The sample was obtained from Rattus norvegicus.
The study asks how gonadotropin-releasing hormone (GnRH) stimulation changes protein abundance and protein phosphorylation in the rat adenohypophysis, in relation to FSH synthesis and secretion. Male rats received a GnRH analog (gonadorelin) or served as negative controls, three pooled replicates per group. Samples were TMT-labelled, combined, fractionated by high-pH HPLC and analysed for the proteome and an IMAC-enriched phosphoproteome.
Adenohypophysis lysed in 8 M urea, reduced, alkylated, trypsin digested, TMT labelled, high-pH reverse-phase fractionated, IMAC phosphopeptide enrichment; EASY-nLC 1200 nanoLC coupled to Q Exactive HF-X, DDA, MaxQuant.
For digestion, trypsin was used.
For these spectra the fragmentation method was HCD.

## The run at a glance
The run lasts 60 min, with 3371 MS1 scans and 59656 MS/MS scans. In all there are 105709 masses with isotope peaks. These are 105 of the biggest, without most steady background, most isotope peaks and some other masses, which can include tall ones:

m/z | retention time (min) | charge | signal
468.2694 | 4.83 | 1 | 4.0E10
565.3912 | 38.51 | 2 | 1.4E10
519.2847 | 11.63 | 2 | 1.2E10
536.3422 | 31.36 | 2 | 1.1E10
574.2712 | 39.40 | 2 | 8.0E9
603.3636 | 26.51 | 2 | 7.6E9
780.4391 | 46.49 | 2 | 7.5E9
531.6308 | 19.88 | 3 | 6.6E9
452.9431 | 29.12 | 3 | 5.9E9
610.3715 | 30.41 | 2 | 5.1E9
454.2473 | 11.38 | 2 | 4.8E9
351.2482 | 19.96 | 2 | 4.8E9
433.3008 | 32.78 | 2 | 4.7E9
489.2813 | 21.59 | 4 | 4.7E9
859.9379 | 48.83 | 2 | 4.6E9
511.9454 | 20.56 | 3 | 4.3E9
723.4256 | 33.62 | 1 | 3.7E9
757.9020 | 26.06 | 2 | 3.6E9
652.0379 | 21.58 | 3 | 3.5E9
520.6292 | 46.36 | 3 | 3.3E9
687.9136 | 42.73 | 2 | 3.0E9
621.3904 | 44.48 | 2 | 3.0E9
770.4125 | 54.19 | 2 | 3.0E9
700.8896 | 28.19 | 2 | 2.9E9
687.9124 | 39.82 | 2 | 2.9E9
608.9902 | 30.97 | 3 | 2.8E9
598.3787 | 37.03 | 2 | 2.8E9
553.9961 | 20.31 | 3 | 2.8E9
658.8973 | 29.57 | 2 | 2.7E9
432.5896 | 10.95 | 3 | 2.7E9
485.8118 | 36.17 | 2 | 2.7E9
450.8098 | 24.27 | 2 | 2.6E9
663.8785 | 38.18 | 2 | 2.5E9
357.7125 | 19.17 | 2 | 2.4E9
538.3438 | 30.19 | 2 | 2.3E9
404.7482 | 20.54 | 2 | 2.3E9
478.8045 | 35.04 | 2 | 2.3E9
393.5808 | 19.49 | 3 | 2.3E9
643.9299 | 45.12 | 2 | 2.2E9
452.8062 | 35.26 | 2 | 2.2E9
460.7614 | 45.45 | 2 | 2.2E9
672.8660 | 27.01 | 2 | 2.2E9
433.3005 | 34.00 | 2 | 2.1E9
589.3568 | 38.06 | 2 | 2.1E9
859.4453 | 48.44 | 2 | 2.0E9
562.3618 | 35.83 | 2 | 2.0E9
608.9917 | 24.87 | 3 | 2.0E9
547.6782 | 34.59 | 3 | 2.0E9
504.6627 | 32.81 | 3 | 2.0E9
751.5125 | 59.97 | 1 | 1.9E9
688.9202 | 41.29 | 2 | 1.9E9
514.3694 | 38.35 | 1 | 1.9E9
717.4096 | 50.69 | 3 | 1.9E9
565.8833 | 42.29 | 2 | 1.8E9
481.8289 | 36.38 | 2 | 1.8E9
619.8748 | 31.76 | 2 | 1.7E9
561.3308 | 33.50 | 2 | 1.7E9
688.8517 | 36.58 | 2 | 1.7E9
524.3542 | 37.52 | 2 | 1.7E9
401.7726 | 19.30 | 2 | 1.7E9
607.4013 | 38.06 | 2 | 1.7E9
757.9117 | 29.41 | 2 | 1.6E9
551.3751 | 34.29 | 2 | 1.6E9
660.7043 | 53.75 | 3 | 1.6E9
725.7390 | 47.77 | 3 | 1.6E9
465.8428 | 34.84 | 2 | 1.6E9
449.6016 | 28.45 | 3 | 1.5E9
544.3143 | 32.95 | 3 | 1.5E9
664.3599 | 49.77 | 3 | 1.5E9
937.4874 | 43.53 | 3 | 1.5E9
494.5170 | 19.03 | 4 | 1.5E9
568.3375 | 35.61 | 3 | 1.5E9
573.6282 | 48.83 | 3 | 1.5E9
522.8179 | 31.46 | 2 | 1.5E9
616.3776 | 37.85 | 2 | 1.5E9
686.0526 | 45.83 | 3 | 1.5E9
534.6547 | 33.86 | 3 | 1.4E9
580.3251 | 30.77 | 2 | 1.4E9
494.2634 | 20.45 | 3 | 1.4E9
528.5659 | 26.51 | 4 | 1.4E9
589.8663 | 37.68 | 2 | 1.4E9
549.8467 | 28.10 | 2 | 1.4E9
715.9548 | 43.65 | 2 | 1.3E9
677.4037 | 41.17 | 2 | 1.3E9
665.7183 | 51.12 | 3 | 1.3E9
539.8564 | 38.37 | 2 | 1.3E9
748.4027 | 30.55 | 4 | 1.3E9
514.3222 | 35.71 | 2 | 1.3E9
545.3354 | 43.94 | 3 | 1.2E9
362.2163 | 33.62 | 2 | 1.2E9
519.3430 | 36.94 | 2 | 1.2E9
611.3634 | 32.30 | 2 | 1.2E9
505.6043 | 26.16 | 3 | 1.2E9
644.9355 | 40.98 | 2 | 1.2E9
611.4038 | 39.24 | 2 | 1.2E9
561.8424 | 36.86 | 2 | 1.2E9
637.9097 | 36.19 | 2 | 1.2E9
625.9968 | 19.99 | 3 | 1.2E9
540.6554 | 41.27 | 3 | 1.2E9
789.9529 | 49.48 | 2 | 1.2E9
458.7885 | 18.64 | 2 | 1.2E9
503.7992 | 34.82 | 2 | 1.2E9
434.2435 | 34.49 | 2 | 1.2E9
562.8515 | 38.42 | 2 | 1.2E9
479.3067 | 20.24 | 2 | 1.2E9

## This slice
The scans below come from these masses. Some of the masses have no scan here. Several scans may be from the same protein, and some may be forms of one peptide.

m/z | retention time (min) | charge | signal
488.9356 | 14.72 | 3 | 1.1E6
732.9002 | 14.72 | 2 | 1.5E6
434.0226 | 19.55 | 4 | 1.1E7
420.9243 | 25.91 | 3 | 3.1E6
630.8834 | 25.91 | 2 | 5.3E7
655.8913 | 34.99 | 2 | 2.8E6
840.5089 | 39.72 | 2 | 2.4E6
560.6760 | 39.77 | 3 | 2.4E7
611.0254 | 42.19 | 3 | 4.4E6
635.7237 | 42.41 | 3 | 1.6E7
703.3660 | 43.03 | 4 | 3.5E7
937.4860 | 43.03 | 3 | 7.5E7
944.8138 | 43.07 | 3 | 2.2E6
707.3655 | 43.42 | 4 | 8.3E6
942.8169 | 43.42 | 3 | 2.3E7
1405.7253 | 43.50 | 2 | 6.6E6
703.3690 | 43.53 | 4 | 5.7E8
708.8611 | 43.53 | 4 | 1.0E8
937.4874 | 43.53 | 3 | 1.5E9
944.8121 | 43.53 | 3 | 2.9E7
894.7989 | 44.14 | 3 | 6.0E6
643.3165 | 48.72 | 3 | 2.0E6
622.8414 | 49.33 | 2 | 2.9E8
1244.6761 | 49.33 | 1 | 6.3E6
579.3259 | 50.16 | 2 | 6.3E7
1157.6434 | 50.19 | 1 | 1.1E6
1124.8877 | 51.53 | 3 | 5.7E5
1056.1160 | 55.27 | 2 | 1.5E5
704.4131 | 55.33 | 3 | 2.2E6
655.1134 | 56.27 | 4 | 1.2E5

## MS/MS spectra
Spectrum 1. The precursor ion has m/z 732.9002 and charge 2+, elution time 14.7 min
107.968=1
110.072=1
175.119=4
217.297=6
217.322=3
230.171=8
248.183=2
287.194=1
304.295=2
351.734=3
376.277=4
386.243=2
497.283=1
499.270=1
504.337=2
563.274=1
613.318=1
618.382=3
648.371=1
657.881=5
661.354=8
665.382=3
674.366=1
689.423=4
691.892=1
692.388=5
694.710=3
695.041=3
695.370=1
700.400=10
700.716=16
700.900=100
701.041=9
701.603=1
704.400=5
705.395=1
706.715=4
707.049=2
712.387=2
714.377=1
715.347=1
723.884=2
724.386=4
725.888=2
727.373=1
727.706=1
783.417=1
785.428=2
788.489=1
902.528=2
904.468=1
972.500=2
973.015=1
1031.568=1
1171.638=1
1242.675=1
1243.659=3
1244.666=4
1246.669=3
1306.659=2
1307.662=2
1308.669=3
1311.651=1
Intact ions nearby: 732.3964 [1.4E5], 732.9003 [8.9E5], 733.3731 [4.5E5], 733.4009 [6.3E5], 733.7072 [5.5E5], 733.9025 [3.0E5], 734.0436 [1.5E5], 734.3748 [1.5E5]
Call: [TMT6plex]-GM[Oxidation]ENVANQK[TMT6plex]
Confidence: probable
Runners-up: -
Protein: Secretogranin-2 (Scg2, P10362)
Annotation:
700.900 prec-CH4SO^2
230.171 tag ion
376.277 y1
724.386 prec-NH3^2
689.423 y4
618.382 y3
902.528 y6
504.337 y2
712.387 b5-CH4SO
613.318 b4-CH4SO
788.489 y5
563.274 b3
287.194 b1
1031.568 y7

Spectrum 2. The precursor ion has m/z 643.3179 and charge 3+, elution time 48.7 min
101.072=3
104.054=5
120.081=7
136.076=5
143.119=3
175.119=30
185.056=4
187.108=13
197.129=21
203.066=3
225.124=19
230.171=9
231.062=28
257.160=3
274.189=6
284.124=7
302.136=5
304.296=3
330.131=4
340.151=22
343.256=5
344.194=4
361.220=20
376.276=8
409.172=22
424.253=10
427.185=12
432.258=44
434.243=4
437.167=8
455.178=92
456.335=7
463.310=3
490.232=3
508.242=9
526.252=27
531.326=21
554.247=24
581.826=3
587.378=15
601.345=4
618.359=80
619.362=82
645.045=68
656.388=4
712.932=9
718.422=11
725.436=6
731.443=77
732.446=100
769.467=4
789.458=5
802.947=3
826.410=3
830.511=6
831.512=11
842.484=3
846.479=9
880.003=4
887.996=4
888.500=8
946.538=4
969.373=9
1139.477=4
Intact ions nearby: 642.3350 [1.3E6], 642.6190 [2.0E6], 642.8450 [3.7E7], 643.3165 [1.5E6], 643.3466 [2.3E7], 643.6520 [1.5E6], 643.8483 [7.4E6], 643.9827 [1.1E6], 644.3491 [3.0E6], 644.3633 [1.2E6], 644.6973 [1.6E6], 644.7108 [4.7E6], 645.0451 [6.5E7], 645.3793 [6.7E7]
Call: [TMT6plex]-LLMMAGIDD[Dehydrated]C[Carbamidomethyl]YTSAR
Confidence: outside chance
Runners-up: [TMT6plex]-LLMMAGID[Dehydrated]DC[Carbamidomethyl]YTSAR (outside chance); [TMT6plex]-LLMMAGIDDC[Carbamidomethyl]YT[Dehydrated]SAR (outside chance)
The doubt is over which residue is modified.
Protein: Small ribosomal subunit protein uS5 (Rps2, P27952), if the peptide is right
Annotation, assuming the first:
175.119 y1
587.378 b3
718.422 b4
230.171 tag ion
846.479 b6
969.373 y8
456.335 b2
104.054 imm(M)
343.256 b1
136.076 imm(Y)
789.458 b5
434.243 y4
1139.477 y10

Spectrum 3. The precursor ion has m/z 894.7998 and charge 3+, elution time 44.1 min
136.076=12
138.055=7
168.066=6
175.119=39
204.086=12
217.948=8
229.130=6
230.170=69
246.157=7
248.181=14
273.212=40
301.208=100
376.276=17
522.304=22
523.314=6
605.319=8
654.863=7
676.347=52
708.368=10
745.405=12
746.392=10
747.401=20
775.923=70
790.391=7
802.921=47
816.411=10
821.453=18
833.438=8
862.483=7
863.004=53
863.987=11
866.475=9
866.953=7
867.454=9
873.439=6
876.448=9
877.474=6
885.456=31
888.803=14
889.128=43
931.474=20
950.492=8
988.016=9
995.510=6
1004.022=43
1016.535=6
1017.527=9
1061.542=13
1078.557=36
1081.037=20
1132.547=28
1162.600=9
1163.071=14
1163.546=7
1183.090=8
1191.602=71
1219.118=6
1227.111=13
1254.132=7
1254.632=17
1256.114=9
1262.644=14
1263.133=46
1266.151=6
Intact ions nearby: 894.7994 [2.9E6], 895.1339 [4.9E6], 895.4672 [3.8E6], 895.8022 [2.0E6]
Call: [TMT6plex]-APYDNLNDK[TMT6plex]DQELGEYLAR
Confidence: secure
Runners-up: -
Protein: Secretogranin-2 (Scg2, P10362)
Annotation:
301.208 b1
1191.602 y18^2
775.923 y11^2
230.170 tag ion
676.347 b4
802.921 b10^2
889.128 prec-NH3^3
1004.022 y15^2
273.212 a1
175.119 y1
1078.557 y9
885.456 b6-H2O
1132.547 b8
522.304 y4
1081.037 b15^2
931.474 b12^2
821.453 y7
1254.632 b18^2
888.803 prec-H2O^3
1061.542 y16^2
745.405 b9^2
136.076 imm(Y)
708.368 y6
867.454 b11^2 M+1
1017.527 b7
988.016 b13^2
1183.090 y18-NH3^2
950.492 y8
833.438 y12^2
790.391 b5
866.953 b11^2
246.157 y2
995.510 y15-NH3^2
229.130 y2-NH3
1016.535 b14^2
1219.118 b17^2

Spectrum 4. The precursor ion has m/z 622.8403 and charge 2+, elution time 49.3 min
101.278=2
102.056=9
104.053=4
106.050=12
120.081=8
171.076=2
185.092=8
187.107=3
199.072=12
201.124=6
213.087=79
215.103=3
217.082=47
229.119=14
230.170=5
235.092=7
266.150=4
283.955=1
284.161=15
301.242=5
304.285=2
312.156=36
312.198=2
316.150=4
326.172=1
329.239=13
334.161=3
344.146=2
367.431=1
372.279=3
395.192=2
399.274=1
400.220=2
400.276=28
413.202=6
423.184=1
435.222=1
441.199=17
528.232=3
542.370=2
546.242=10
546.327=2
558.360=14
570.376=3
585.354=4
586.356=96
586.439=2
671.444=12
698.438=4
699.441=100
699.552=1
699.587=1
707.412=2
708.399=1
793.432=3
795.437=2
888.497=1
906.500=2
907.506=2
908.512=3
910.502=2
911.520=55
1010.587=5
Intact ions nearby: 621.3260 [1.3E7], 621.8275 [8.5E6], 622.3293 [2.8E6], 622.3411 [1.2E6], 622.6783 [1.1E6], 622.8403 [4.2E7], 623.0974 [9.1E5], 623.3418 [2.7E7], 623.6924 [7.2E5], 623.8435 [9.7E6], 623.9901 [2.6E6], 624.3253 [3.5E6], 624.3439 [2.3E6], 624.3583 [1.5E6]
Call: [TMT6plex]-VAWIPDVES
Confidence: secure
Runners-up: -
Protein: Secretogranin-2 (Scg2, P10362)
Annotation:
699.441 b4
586.356 b3
213.087 int. PD
911.520 b6
217.082 y2-H2O
312.156 int. PDV
400.276 b2
441.199 int. PDVE
229.119 int. VE
558.360 a3
329.239 b1
106.050 y1
671.444 a4
546.242 y5
102.056 imm(E)
185.092 int. PD-CO
235.092 y2
201.124 int. VE-CO
301.242 a1
230.170 tag ion
1010.587 b7
316.150 y3-H2O
528.232 y5-H2O
187.107 int. DV-CO
215.103 int. DV
334.161 y3
372.279 a2
344.146 int. DVE
326.172 int. IPD

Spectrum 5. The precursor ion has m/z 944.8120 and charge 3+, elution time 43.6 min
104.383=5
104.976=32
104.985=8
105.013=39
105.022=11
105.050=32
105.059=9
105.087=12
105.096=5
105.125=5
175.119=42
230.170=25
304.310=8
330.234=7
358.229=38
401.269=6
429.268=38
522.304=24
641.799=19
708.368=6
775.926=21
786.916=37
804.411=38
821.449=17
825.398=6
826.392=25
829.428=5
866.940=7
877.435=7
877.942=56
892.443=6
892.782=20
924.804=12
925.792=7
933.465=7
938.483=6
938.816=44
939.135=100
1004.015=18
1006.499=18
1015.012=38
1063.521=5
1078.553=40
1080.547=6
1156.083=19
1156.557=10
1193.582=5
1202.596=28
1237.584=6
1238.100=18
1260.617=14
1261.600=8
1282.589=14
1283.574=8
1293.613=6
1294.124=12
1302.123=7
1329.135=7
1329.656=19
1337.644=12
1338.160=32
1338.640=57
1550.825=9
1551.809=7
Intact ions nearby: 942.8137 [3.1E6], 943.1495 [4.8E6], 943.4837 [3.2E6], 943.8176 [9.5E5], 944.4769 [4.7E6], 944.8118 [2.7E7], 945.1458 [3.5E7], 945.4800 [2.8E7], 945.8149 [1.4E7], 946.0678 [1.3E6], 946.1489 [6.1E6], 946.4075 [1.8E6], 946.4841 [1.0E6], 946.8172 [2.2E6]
Relative to scan 3, the neutral mass is about 150.04 Da heavier. Shared peaks include that scan's y1, y4, y6, y7, y9 and y11^2. Shifted by that mass, divided by the ion's charge: that scan's b8 to 1282.589 (b9 here), b10^2 to 877.942 (b11^2 here), b12^2 to 1006.499 (b13^2 here), b17^2 to 1294.124 (b18^2 here), b18^2 to 1329.656 (b19^2 here).
Call: [TMT6plex]-QAPYDNLNDK[TMT6plex]DQELGEYLAR + a sodium ion in place of a proton (+21.982 Da) (site open)
Confidence: probable
Runners-up: -
Protein: Secretogranin-2 (Scg2, P10362)
Annotation:
939.135 prec-NH3^3
877.942 b11^2
938.816 prec-H2O^3
175.119 y1
1078.553 y9
429.268 b2
358.229 b1
804.411 b5
1015.012 y15^2
1202.596 y18^2
230.170 tag ion
522.304 y4
775.926 y11^2
1329.656 b19^2
1006.499 b13^2
1238.100 y19^2
821.449 y7
1282.589 b9
1294.124 b18^2
1550.825 y11
330.234 a1
933.465 y8-NH3
401.269 a2
708.368 y6
892.443 y13-H2O^2
1237.584 b17^2
1193.582 y10
1063.521 y16-H2O^2

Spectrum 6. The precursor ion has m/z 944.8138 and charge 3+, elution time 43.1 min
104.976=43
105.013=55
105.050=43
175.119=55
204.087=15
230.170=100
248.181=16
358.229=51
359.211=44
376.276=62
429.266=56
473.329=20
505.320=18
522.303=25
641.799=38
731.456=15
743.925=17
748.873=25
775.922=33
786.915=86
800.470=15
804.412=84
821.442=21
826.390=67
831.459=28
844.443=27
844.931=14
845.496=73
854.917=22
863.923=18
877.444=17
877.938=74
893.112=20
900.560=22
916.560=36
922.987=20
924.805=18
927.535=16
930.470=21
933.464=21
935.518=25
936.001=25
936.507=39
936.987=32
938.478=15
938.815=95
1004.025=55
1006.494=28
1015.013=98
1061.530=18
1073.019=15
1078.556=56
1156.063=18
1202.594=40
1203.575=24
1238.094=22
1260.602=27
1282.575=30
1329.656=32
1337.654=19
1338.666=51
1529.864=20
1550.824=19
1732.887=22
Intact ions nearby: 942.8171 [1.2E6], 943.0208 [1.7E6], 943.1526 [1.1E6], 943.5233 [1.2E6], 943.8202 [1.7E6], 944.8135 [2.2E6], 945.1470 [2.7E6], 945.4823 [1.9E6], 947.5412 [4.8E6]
Call: [TMT6plex]-QAPYDNLNDK[TMT6plex]DQELGEYLAR + a sodium ion in place of a proton (+21.982 Da) (site open)
Confidence: uncertain
Runners-up: -
Protein: Secretogranin-2 (Scg2, P10362), if the peptide is right
Annotation:
230.170 tag ion
1015.013 y15^2
938.815 prec-H2O^3
804.412 b5
877.938 b11^2
429.266 b2
1078.556 y9
175.119 y1
358.229 b1
1202.594 y18^2
775.922 y11^2
1329.656 b19^2
1282.575 b9
1006.494 b13^2
844.443 y12^2
522.303 y4
1238.094 y19^2
933.464 y8-NH3
821.442 y7
1550.824 y11
1061.530 y9-NH3
1156.063 b16^2

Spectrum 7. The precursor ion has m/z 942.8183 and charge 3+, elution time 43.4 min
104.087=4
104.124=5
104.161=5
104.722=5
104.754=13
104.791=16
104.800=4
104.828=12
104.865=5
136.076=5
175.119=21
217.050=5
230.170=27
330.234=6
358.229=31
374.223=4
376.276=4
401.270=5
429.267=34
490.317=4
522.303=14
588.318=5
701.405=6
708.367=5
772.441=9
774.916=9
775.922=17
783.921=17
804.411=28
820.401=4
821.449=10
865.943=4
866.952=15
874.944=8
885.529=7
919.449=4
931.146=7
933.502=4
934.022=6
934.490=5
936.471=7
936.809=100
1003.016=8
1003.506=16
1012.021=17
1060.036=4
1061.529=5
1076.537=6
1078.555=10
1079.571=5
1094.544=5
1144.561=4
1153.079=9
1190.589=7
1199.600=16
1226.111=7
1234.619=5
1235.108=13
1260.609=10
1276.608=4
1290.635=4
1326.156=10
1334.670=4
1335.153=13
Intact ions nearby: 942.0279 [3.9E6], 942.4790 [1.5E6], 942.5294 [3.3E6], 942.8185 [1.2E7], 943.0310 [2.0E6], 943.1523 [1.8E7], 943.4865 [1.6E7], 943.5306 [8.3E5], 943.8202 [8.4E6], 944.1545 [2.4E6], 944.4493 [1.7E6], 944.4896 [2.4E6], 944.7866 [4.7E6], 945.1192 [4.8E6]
Call: unknown

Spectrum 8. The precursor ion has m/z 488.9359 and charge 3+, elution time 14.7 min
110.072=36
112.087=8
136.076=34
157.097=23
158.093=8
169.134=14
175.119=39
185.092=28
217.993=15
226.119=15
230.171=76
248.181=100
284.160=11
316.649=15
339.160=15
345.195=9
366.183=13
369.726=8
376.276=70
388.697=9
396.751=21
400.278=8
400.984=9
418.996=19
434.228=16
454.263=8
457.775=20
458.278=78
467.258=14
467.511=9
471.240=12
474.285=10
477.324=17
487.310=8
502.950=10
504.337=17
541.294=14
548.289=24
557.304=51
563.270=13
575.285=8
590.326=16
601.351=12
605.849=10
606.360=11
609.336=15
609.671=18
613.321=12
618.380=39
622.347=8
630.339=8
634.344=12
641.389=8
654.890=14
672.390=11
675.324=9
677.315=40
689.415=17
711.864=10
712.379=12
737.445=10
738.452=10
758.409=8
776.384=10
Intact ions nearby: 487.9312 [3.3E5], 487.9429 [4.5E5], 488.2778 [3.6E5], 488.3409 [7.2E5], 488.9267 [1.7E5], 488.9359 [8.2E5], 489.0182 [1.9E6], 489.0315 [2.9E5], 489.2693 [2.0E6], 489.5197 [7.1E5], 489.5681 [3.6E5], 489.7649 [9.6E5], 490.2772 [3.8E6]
Same neutral mass as scan 1, at another charge and at about the same time. Recurring here: that scan's b3, y1, y2, y3 and y4.
Call: [TMT6plex]-GM[Oxidation]ENVANQK[TMT6plex]
Confidence: secure
Runners-up: -
Protein: Secretogranin-2 (Scg2, P10362)
Annotation:
230.171 tag ion
376.276 y1
677.315 b4
618.380 y3
689.415 y4
504.337 y2
434.228 b2
563.270 b3
601.351 y3-NH3
712.379 b5-CH4SO
672.390 y4-NH3
776.384 b5
487.310 y2-NH3

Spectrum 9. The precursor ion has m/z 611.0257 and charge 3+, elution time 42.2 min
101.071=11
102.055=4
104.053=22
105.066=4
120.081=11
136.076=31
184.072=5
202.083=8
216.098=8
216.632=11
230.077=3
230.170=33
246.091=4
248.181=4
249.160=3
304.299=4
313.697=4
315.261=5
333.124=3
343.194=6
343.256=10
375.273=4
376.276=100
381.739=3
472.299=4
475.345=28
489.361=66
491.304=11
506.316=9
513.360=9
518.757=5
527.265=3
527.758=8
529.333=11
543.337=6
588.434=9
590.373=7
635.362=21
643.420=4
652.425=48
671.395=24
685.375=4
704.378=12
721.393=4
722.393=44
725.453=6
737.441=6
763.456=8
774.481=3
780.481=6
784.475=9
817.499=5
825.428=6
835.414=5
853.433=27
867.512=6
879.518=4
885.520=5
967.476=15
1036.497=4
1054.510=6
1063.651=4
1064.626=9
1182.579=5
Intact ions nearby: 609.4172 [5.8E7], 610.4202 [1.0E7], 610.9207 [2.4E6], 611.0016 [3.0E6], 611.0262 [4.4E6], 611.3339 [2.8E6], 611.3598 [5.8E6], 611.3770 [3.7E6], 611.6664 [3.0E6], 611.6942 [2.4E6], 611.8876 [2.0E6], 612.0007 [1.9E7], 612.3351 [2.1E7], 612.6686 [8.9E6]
Call: [TMT6plex]-LEAQLTENN[Deamidated]IVK[TMT6plex]
Confidence: uncertain
Runners-up: [TMT6plex]-LEAQLTEN[Deamidated]NIVK[TMT6plex] (uncertain)
The doubt is over which residue is modified.
Protein: Prefoldin subunit 6 (Pfdn6, F7EQJ2)
Annotation, assuming the first:
376.276 y1
230.170 tag ion
475.345 y2
671.395 b4
101.071 imm(Q)
343.256 b1
784.475 b5
588.434 y3
543.337 b3
867.512 b6-H2O
817.499 y5
315.261 a1
885.520 b6
472.299 b2
102.055 imm(E)

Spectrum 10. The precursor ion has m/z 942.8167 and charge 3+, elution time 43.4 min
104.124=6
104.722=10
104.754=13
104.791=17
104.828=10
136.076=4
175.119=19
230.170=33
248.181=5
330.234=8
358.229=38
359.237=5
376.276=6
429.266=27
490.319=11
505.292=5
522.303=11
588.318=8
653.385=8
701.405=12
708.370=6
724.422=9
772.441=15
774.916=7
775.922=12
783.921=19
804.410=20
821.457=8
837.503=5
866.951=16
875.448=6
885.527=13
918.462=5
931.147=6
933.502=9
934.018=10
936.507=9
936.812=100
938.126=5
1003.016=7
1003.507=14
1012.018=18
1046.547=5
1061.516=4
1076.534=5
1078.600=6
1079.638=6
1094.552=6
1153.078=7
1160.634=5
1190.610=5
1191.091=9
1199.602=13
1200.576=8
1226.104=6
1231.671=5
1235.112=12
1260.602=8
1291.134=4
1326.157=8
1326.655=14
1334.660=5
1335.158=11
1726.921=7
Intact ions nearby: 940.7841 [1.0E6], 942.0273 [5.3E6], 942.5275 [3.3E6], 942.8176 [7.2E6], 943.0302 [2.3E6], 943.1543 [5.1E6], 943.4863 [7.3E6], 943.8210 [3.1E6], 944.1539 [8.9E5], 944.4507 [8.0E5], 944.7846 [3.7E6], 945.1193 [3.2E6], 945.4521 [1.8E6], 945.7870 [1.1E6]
Call: none found

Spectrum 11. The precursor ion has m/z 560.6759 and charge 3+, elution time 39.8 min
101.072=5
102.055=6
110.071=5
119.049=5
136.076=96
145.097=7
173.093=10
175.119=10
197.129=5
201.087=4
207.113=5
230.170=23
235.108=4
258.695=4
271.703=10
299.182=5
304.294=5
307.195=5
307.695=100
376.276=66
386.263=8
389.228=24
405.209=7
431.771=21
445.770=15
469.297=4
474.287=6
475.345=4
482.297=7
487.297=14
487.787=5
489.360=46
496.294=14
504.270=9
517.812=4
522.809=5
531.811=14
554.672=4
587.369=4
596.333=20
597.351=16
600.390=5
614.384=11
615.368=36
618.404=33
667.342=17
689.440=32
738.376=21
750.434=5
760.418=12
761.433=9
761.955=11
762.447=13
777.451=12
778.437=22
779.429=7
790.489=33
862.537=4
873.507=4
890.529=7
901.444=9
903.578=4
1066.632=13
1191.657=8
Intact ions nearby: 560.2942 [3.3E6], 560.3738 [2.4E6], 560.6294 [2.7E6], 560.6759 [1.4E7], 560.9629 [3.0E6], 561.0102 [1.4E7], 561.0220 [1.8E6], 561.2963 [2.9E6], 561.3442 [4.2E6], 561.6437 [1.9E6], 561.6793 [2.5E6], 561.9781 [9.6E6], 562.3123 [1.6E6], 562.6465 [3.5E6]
Call: [TMT6plex]-RLDYITAEIK[TMT6plex]
Confidence: secure
Runners-up: -
Protein: Prefoldin subunit 6 (Pfdn6, F7EQJ2)
Annotation:
307.695 b3^2
136.076 imm(Y)
376.276 y1
489.360 y2
790.489 y5
618.404 y3
689.440 y4
389.228 b4^2
230.170 tag ion
596.333 b8^2
597.351 b3-NH3
445.770 b5^2
496.294 b6^2
531.811 b7^2
1066.632 y7
760.418 b4-NH3
777.451 b4
614.384 b3
173.093 int. TA
1191.657 b8
145.097 int. TA-CO
890.529 b5
102.055 imm(E)
522.809 b7-H2O^2
600.390 y3-H2O
299.182 b3-NH3^2
554.672 prec-H2O^3
873.507 b5-NH3
862.537 a5
903.578 y6
201.087 int. AE
Further peaks fit a co-eluting peptide: [TMT6plex]-GVTQYYAYVTER, 3+, precursor 560.29. Ions: y1 175.119, b2 386.263, y3 405.209, b4 615.368, y5 667.342, y6 738.376, y7 901.444

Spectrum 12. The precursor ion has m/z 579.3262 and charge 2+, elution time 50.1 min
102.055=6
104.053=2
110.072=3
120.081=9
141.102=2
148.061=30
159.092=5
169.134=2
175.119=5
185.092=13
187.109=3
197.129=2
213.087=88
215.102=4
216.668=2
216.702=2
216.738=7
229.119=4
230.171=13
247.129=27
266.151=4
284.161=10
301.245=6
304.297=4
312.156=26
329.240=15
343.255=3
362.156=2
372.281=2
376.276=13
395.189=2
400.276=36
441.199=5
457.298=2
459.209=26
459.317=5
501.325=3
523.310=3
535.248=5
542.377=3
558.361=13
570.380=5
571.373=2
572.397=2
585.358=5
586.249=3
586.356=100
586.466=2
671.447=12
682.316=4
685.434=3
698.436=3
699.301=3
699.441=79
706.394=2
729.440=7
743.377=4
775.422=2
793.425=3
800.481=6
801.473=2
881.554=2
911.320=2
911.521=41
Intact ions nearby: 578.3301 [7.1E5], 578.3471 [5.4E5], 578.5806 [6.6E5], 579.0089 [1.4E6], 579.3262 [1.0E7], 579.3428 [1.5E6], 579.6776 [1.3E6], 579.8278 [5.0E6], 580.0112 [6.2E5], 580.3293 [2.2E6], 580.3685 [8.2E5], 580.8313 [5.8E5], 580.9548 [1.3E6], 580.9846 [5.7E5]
Compared with scan 4, this peptide measures about 87.03 Da lighter. The peaks in common include that scan's b1, b2, b3, b4 and b6. Moved by the same mass: that scan's y2 to 148.061 (y1 here), y3 to 247.129 (y2 here), y5 to 459.209 (y4 here).
Call: [TMT6plex]-VAWIPDVE
Confidence: secure
Runners-up: -
Protein: Secretogranin-2 (Scg2, P10362)
Annotation:
586.356 b3
213.087 int. PD
699.441 b4
911.521 b6
400.276 b2
148.061 y1
247.129 y2
312.156 int. PDV
459.209 y4
329.240 b1
185.092 int. PD-CO
558.361 a3
230.171 tag ion
671.447 a4
102.055 imm(E)
301.245 a1
159.092 imm(W)
441.199 y4-H2O
229.119 y2-H2O
215.102 int. DV
187.109 int. DV-CO
362.156 y3
372.281 a2

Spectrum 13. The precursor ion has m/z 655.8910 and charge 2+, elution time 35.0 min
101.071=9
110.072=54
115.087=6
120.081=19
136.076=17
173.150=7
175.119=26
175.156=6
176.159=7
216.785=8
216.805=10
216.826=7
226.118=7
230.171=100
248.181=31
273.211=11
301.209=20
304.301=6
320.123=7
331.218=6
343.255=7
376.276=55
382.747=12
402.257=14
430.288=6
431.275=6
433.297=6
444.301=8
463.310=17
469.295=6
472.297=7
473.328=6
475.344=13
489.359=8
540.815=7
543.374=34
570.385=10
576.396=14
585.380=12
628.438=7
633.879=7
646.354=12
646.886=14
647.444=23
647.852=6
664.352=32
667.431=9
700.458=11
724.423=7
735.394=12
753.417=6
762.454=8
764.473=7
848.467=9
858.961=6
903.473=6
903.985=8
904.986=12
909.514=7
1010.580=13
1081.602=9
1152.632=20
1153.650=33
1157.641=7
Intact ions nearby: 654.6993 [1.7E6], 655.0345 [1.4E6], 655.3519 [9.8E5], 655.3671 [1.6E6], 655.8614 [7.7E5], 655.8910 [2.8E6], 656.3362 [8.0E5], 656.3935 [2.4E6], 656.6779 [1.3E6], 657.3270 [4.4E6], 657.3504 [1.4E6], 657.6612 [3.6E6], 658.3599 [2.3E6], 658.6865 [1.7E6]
Call: [TMT6plex]-ATFDAISK[TMT6plex]
Confidence: secure
Runners-up: -
Protein: Small ribosomal subunit protein uS5 (Rps2, P27952)
Annotation:
230.171 tag ion
376.276 y1
664.352 b4
301.209 b1
120.081 imm(F)
463.310 y2
576.396 y3
646.886 prec-H2O^2
402.257 b2
1010.580 y7
735.394 b5
273.211 a1
848.467 b6
762.454 y5
909.514 y6

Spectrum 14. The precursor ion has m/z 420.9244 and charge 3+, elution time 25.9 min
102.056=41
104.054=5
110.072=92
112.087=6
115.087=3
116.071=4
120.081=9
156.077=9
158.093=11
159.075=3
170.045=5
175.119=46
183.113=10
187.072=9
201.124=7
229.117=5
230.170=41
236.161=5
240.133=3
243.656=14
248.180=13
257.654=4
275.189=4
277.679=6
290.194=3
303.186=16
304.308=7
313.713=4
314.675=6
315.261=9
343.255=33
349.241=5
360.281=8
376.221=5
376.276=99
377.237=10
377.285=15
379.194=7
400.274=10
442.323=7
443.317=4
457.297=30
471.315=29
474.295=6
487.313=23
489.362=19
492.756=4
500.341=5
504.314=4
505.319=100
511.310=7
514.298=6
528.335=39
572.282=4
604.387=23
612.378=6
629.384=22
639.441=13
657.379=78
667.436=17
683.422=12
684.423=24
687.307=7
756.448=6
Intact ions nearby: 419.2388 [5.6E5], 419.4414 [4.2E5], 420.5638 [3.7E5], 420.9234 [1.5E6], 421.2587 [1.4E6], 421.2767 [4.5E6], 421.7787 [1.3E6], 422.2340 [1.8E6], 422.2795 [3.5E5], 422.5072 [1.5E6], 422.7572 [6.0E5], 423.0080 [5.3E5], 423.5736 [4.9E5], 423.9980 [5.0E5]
Call: [TMT6plex]-LQGEVEK[TMT6plex]
Confidence: secure
Runners-up: -
Protein: Prefoldin subunit 6 (Pfdn6, F7EQJ2)
Annotation:
505.319 y2
376.276 y1
657.379 b4
102.056 imm(E)
230.170 tag ion
528.335 b3
343.255 b1
471.315 b2
604.387 y3
487.313 y2-H2O
629.384 a4
187.072 int. GE
315.261 a1
511.310 b3-NH3
201.124 int. EV-CO
756.448 b5
229.117 int. EV
500.341 a3
443.317 a2
159.075 int. GE-CO

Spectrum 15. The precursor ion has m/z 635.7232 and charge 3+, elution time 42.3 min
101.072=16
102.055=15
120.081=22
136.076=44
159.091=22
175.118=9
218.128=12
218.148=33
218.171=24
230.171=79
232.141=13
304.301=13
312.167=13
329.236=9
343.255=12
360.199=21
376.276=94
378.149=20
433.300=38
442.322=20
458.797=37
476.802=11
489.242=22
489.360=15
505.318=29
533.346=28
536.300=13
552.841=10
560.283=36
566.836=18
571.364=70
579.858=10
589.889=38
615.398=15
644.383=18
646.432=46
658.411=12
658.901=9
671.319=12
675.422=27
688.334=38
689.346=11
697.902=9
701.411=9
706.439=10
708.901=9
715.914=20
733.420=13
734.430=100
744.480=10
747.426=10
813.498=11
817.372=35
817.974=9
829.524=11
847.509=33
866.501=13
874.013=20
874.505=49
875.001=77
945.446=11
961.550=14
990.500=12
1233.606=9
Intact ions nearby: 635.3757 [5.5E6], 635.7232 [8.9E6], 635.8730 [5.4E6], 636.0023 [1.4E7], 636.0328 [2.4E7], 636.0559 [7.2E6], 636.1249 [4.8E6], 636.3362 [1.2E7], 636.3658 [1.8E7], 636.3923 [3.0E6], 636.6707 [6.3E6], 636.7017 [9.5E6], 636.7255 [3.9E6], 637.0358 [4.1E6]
Call: [TMT6plex]-IK[TMT6plex]SEIEEELK[TMT6plex]
Confidence: probable
Runners-up: -
Protein: Bcl2-like 13 (Bcl2l13, A0A8I6ABQ2)
Annotation:
376.276 y1
230.171 tag ion
458.797 b4^2
644.383 b7^2
102.055 imm(E)
489.360 y2
343.255 b1
579.858 b6^2
708.901 b8^2

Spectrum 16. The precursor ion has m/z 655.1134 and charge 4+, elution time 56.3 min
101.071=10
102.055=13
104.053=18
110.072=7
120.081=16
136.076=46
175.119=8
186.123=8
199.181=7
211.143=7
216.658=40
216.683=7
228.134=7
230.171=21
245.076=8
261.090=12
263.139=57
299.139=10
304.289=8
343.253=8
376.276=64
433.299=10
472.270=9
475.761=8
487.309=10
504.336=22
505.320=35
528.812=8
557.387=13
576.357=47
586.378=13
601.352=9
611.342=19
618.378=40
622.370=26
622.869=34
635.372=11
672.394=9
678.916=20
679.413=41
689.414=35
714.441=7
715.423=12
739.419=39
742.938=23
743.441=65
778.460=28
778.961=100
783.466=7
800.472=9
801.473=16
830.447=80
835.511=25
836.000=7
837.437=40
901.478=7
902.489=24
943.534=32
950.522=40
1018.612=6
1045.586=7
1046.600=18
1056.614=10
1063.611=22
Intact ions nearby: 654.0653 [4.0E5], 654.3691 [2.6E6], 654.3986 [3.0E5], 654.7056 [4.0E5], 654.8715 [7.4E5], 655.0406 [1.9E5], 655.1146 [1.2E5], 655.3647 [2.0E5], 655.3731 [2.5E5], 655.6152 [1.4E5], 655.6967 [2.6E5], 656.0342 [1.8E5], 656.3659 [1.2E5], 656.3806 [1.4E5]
Compared with scan 8, the neutral mass is about 1152.64 Da heavier. The peaks in common include scan 8's y1, y2, y3 and y4.
Call: [TMT6plex]-GLSVEDILNVLGM[Oxidation]ENVANQK[TMT6plex]
Confidence: secure
Runners-up: -
Protein: Secretogranin-2 (Scg2, P10362)
Annotation:
830.447 b6
376.276 y1
618.378 y3
689.414 y4
943.534 b7
504.336 y2
230.171 tag ion
104.053 imm(M)
586.378 b4
102.055 imm(E)
715.423 b5
1056.614 b8
487.309 b3
101.071 imm(Q)
601.352 y3-NH3
672.394 y4-NH3

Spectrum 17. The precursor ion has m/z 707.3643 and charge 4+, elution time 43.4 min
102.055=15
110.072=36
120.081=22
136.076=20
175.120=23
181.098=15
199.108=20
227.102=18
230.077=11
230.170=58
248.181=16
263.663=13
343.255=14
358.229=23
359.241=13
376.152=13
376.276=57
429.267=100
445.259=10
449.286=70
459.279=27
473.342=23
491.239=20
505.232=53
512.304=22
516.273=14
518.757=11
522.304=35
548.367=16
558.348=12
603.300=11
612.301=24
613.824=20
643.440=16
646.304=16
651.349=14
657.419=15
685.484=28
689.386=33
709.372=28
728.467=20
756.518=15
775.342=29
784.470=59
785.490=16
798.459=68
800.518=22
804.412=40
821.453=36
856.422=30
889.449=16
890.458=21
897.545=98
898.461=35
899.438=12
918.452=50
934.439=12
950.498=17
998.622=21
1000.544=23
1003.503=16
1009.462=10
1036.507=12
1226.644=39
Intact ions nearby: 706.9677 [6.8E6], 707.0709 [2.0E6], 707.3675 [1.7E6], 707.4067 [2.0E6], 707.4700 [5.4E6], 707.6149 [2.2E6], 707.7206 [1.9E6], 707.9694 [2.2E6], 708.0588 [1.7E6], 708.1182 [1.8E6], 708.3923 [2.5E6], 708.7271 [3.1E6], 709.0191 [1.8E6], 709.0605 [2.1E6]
Call: no reliable match

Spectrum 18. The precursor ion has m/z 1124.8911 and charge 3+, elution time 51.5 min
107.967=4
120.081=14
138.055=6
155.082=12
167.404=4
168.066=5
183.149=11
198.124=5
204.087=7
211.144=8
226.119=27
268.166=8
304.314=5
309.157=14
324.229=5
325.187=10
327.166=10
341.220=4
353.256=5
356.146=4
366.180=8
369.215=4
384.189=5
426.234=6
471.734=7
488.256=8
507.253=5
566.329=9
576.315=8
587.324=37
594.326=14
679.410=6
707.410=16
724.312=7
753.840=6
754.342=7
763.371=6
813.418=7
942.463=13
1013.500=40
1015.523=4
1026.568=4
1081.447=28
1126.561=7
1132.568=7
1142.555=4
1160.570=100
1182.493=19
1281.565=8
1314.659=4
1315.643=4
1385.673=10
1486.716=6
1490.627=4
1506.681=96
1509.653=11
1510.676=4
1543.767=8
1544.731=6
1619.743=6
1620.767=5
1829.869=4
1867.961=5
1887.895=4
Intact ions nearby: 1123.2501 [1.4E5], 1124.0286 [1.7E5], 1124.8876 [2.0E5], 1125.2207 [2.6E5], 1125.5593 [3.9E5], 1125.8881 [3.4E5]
Call: [TMT6plex]-EEVPEEAFPGATGPLLPQVTPMEASEMMR
Confidence: secure
Runners-up: -
Protein: Bcl2-like 13 (Bcl2l13, A0A8I6ABQ2)
Annotation:
1160.570 b8
1506.681 y13
1013.500 b7
587.324 b3
1081.447 y9
226.119 int. PQ
1182.493 y10
120.081 imm(F)
942.463 b6
155.082 int. PG
183.149 int. PL-CO
327.166 int. PGAT
1385.673 b11
325.187 int. PQV
1543.767 b13
211.144 int. PL
1281.565 y11
488.256 b2
268.166 int. GPL
813.418 b5
754.342 y13^2 M+1
724.312 y6
1132.568 a8
1486.716 b12
426.234 int. PQVT
1619.743 y14
753.840 y13^2
384.189 int. PGATG
324.229 int. PLL
198.124 int. PQ-CO
369.215 int. TGPL
1314.659 b10
1142.555 b8-H2O
356.146 int. PEE

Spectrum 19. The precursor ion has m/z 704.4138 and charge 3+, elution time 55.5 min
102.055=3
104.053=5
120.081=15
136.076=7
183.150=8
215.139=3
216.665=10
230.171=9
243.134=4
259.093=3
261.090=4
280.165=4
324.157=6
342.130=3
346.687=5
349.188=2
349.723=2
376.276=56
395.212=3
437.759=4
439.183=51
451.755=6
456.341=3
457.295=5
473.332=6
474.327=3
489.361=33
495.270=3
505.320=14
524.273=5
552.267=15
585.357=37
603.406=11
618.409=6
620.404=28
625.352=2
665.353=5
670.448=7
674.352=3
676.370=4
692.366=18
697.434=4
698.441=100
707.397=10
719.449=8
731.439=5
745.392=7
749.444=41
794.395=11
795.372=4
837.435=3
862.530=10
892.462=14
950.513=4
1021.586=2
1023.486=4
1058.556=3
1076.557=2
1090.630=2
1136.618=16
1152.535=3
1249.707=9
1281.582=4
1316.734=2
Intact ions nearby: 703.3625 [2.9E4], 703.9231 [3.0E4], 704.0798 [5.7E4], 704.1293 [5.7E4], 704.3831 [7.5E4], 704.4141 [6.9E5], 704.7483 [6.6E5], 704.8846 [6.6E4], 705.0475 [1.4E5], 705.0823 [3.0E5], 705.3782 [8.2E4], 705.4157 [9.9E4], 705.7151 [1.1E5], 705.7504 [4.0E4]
Call: [TMT6plex]-NLQIPPEDLIEMLK[TMT6plex]
Confidence: secure
Runners-up: -
Protein: Secretogranin-2 (Scg2, P10362)
Annotation:
698.441 b4
376.276 y1
439.183 int. PPED
749.444 y4
585.357 b3
489.361 y2
620.404 y3
1136.618 b8
552.267 int. PPEDL
862.530 y5
707.397 y10^2
230.171 tag ion
1249.707 b9
670.448 a4
324.157 int. PPE
104.053 imm(M)
665.353 int. PPEDLI
457.295 b2
731.439 y4-H2O
261.090 int. EM
243.134 int. IE
215.139 int. IE-CO
342.130 int. PED
102.055 imm(E)
1021.586 b7
1090.630 y7
1316.734 y9
Further peaks fit a co-eluting peptide: [TMT6plex]-SELDAFMEELTLEK[TMT6plex], 3+, precursor 705.05. Ions: y2 505.320, b4 674.352, y4 719.449, b5 745.392, b6 892.462, b9 1281.582

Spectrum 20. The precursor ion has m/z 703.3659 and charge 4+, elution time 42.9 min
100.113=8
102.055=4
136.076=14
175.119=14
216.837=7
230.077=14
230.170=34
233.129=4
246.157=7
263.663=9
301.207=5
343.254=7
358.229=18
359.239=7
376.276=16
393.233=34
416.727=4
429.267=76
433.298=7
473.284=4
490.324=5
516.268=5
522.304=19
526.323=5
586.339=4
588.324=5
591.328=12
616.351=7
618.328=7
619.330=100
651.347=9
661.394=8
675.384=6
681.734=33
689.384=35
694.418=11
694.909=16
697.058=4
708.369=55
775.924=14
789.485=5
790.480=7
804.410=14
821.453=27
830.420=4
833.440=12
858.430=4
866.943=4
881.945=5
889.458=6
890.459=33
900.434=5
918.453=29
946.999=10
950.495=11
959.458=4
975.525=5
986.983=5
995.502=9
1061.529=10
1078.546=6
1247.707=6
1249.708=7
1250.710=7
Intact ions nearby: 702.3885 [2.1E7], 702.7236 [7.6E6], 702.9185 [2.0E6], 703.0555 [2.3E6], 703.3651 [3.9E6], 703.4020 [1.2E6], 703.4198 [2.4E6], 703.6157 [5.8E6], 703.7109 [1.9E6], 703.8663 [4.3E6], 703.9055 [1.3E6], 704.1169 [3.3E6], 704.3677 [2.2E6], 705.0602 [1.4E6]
Against scan 5, this peptide measures about 21.98 Da lighter. Recurring here: scan 5's b2, b5, y1, y4, y6, y7, y9 and y11^2. Shifted by that mass, divided by the ion's charge: that scan's b11^2 to 866.943, b13^2 to 995.502.
Call: [TMT6plex]-QAPYDNLNDK[TMT6plex]DQELGEYLAR
Confidence: secure
Runners-up: -
Protein: Secretogranin-2 (Scg2, P10362)
Annotation:
429.267 b2
708.369 y6
689.384 b4
230.170 tag ion
890.459 y13^2
918.453 b6
821.453 y7
522.304 y4
358.229 b1
230.077 int. DN
175.119 y1
775.924 y11^2
804.410 b5
136.076 imm(Y)
833.440 y12^2
950.495 y8
946.999 y14^2
1061.529 y16^2
651.347 y5
995.502 b13^2
359.239 y3
246.157 y2
1078.546 y9
526.323 b3
986.983 b13-NH3^2
881.945 y13-NH3^2
588.324 int. DK[TMT6plex]D
866.943 b11^2
102.055 imm(E)
858.430 b11-NH3^2

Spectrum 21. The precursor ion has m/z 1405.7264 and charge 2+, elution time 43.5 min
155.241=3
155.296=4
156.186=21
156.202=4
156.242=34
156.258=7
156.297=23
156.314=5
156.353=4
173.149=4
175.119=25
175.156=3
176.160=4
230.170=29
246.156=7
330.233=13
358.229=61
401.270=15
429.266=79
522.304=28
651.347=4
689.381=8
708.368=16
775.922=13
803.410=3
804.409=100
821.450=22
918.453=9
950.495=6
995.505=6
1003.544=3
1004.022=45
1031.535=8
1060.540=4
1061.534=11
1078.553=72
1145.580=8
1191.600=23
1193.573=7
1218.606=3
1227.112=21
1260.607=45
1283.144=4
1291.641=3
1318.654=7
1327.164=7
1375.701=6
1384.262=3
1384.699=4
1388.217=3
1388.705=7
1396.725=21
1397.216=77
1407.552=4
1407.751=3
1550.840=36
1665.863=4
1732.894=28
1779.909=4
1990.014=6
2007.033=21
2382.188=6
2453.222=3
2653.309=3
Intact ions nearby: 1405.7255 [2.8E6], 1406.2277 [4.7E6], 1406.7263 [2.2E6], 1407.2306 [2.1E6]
The same neutral mass as scan 20, at another charge. The peaks in common include that scan's y4, y5, y6, y7, y8, y9, y11^2 and y16^2.
Call: [TMT6plex]-QAPYDNLNDK[TMT6plex]DQELGEYLAR
Confidence: secure
Runners-up: -
Protein: Secretogranin-2 (Scg2, P10362)
Annotation:
804.409 b5
429.266 b2
1397.216 prec-NH3^2
1078.553 y9
358.229 b1
1004.022 y15^2
1260.607 b9
1550.840 y11
230.170 tag ion
522.304 y4
1732.894 b11
175.119 y1
1191.600 y18^2
821.450 y7
1396.725 prec-H2O^2
2007.033 y15
1227.112 y19^2
708.368 y6
401.270 a2
775.922 y11^2
330.233 a1
1061.534 y16^2
918.453 b6
689.381 b4
1145.580 b8
1031.535 b7
246.156 y2
1193.573 y10
2382.188 y18
995.505 b13^2
950.495 y8
1779.909 y13
1283.144 b18^2
1665.863 y12
1060.540 y9-H2O
651.347 y5
2453.222 y19
1003.544 a7
1218.606 y19-NH3^2

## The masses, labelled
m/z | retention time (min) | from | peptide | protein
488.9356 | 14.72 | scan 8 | [TMT6plex]-GM[Oxidation]ENVANQK[TMT6plex] | Scg2
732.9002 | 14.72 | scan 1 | [TMT6plex]-GM[Oxidation]ENVANQK[TMT6plex] | Scg2
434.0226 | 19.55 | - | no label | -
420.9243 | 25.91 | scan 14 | [TMT6plex]-LQGEVEK[TMT6plex] | Pfdn6
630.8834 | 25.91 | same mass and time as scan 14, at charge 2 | [TMT6plex]-LQGEVEK[TMT6plex] | Pfdn6
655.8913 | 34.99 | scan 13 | [TMT6plex]-ATFDAISK[TMT6plex] | Rps2
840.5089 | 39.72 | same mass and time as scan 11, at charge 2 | [TMT6plex]-RLDYITAEIK[TMT6plex] | Pfdn6
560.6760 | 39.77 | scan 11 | [TMT6plex]-RLDYITAEIK[TMT6plex] | Pfdn6
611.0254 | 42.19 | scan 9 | [TMT6plex]-LEAQLTENN[Deamidated]IVK[TMT6plex] (site uncertain) | Pfdn6
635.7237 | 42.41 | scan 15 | [TMT6plex]-IK[TMT6plex]SEIEEELK[TMT6plex] | Bcl2l13
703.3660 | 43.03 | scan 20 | [TMT6plex]-QAPYDNLNDK[TMT6plex]DQELGEYLAR | Scg2
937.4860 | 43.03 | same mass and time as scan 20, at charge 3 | [TMT6plex]-QAPYDNLNDK[TMT6plex]DQELGEYLAR | Scg2
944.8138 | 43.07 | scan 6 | [TMT6plex]-QAPYDNLNDK[TMT6plex]DQELGEYLAR and a sodium ion in place of a proton (+21.982 Da), position not fixed by the fragments (only a guess) | Scg2, if the peptide is right
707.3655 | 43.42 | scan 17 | no label | -
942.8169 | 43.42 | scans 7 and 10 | no label | -
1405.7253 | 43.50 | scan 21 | [TMT6plex]-QAPYDNLNDK[TMT6plex]DQELGEYLAR | Scg2
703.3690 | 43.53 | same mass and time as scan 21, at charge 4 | [TMT6plex]-QAPYDNLNDK[TMT6plex]DQELGEYLAR | Scg2
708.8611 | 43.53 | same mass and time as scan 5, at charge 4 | [TMT6plex]-QAPYDNLNDK[TMT6plex]DQELGEYLAR with a sodium ion in place of a proton (+21.982 Da) (unlocalised) | Scg2
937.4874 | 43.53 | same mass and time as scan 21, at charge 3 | [TMT6plex]-QAPYDNLNDK[TMT6plex]DQELGEYLAR | Scg2
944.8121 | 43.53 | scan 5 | [TMT6plex]-QAPYDNLNDK[TMT6plex]DQELGEYLAR + a sodium ion in place of a proton (+21.982 Da) (site open) | Scg2
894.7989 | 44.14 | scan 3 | [TMT6plex]-APYDNLNDK[TMT6plex]DQELGEYLAR | Scg2
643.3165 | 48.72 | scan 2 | [TMT6plex]-LLMMAGIDD[Dehydrated]C[Carbamidomethyl]YTSAR (only a guess) | Rps2, if the peptide is right
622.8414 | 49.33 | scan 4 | [TMT6plex]-VAWIPDVES | Scg2
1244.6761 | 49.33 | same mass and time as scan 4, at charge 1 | [TMT6plex]-VAWIPDVES | Scg2
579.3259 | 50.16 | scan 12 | [TMT6plex]-VAWIPDVE | Scg2
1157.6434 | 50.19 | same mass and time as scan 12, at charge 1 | [TMT6plex]-VAWIPDVE | Scg2
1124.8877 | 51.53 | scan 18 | [TMT6plex]-EEVPEEAFPGATGPLLPQVTPMEASEMMR | Bcl2l13
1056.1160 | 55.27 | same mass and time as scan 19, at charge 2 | [TMT6plex]-NLQIPPEDLIEMLK[TMT6plex] | Scg2
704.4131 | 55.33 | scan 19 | [TMT6plex]-NLQIPPEDLIEMLK[TMT6plex] | Scg2
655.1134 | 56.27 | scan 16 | [TMT6plex]-GLSVEDILNVLGM[Oxidation]ENVANQK[TMT6plex] | Scg2

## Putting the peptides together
- Scans 1, 3, 4, 5, 8, 12, 16, 19, 20 and 21: 7 peptides of Secretogranin-2 (Scg2, P10362). These scans cover residues 359-372, 432-451, 483-491 and 493-512 of its 619 residues. Scan 6 may belong here too.
- Scans 9, 11 and 14: 3 peptides of Prefoldin subunit 6 (Pfdn6, F7EQJ2). These scans cover residues 9-15, 33-44 and 79-88 of its 127 residues.
- Scans 15 and 18: 2 peptides of Bcl2-like 13 (Bcl2l13, A0A8I6ABQ2). These scans cover residues 59-68 and 313-341 of its 444 residues.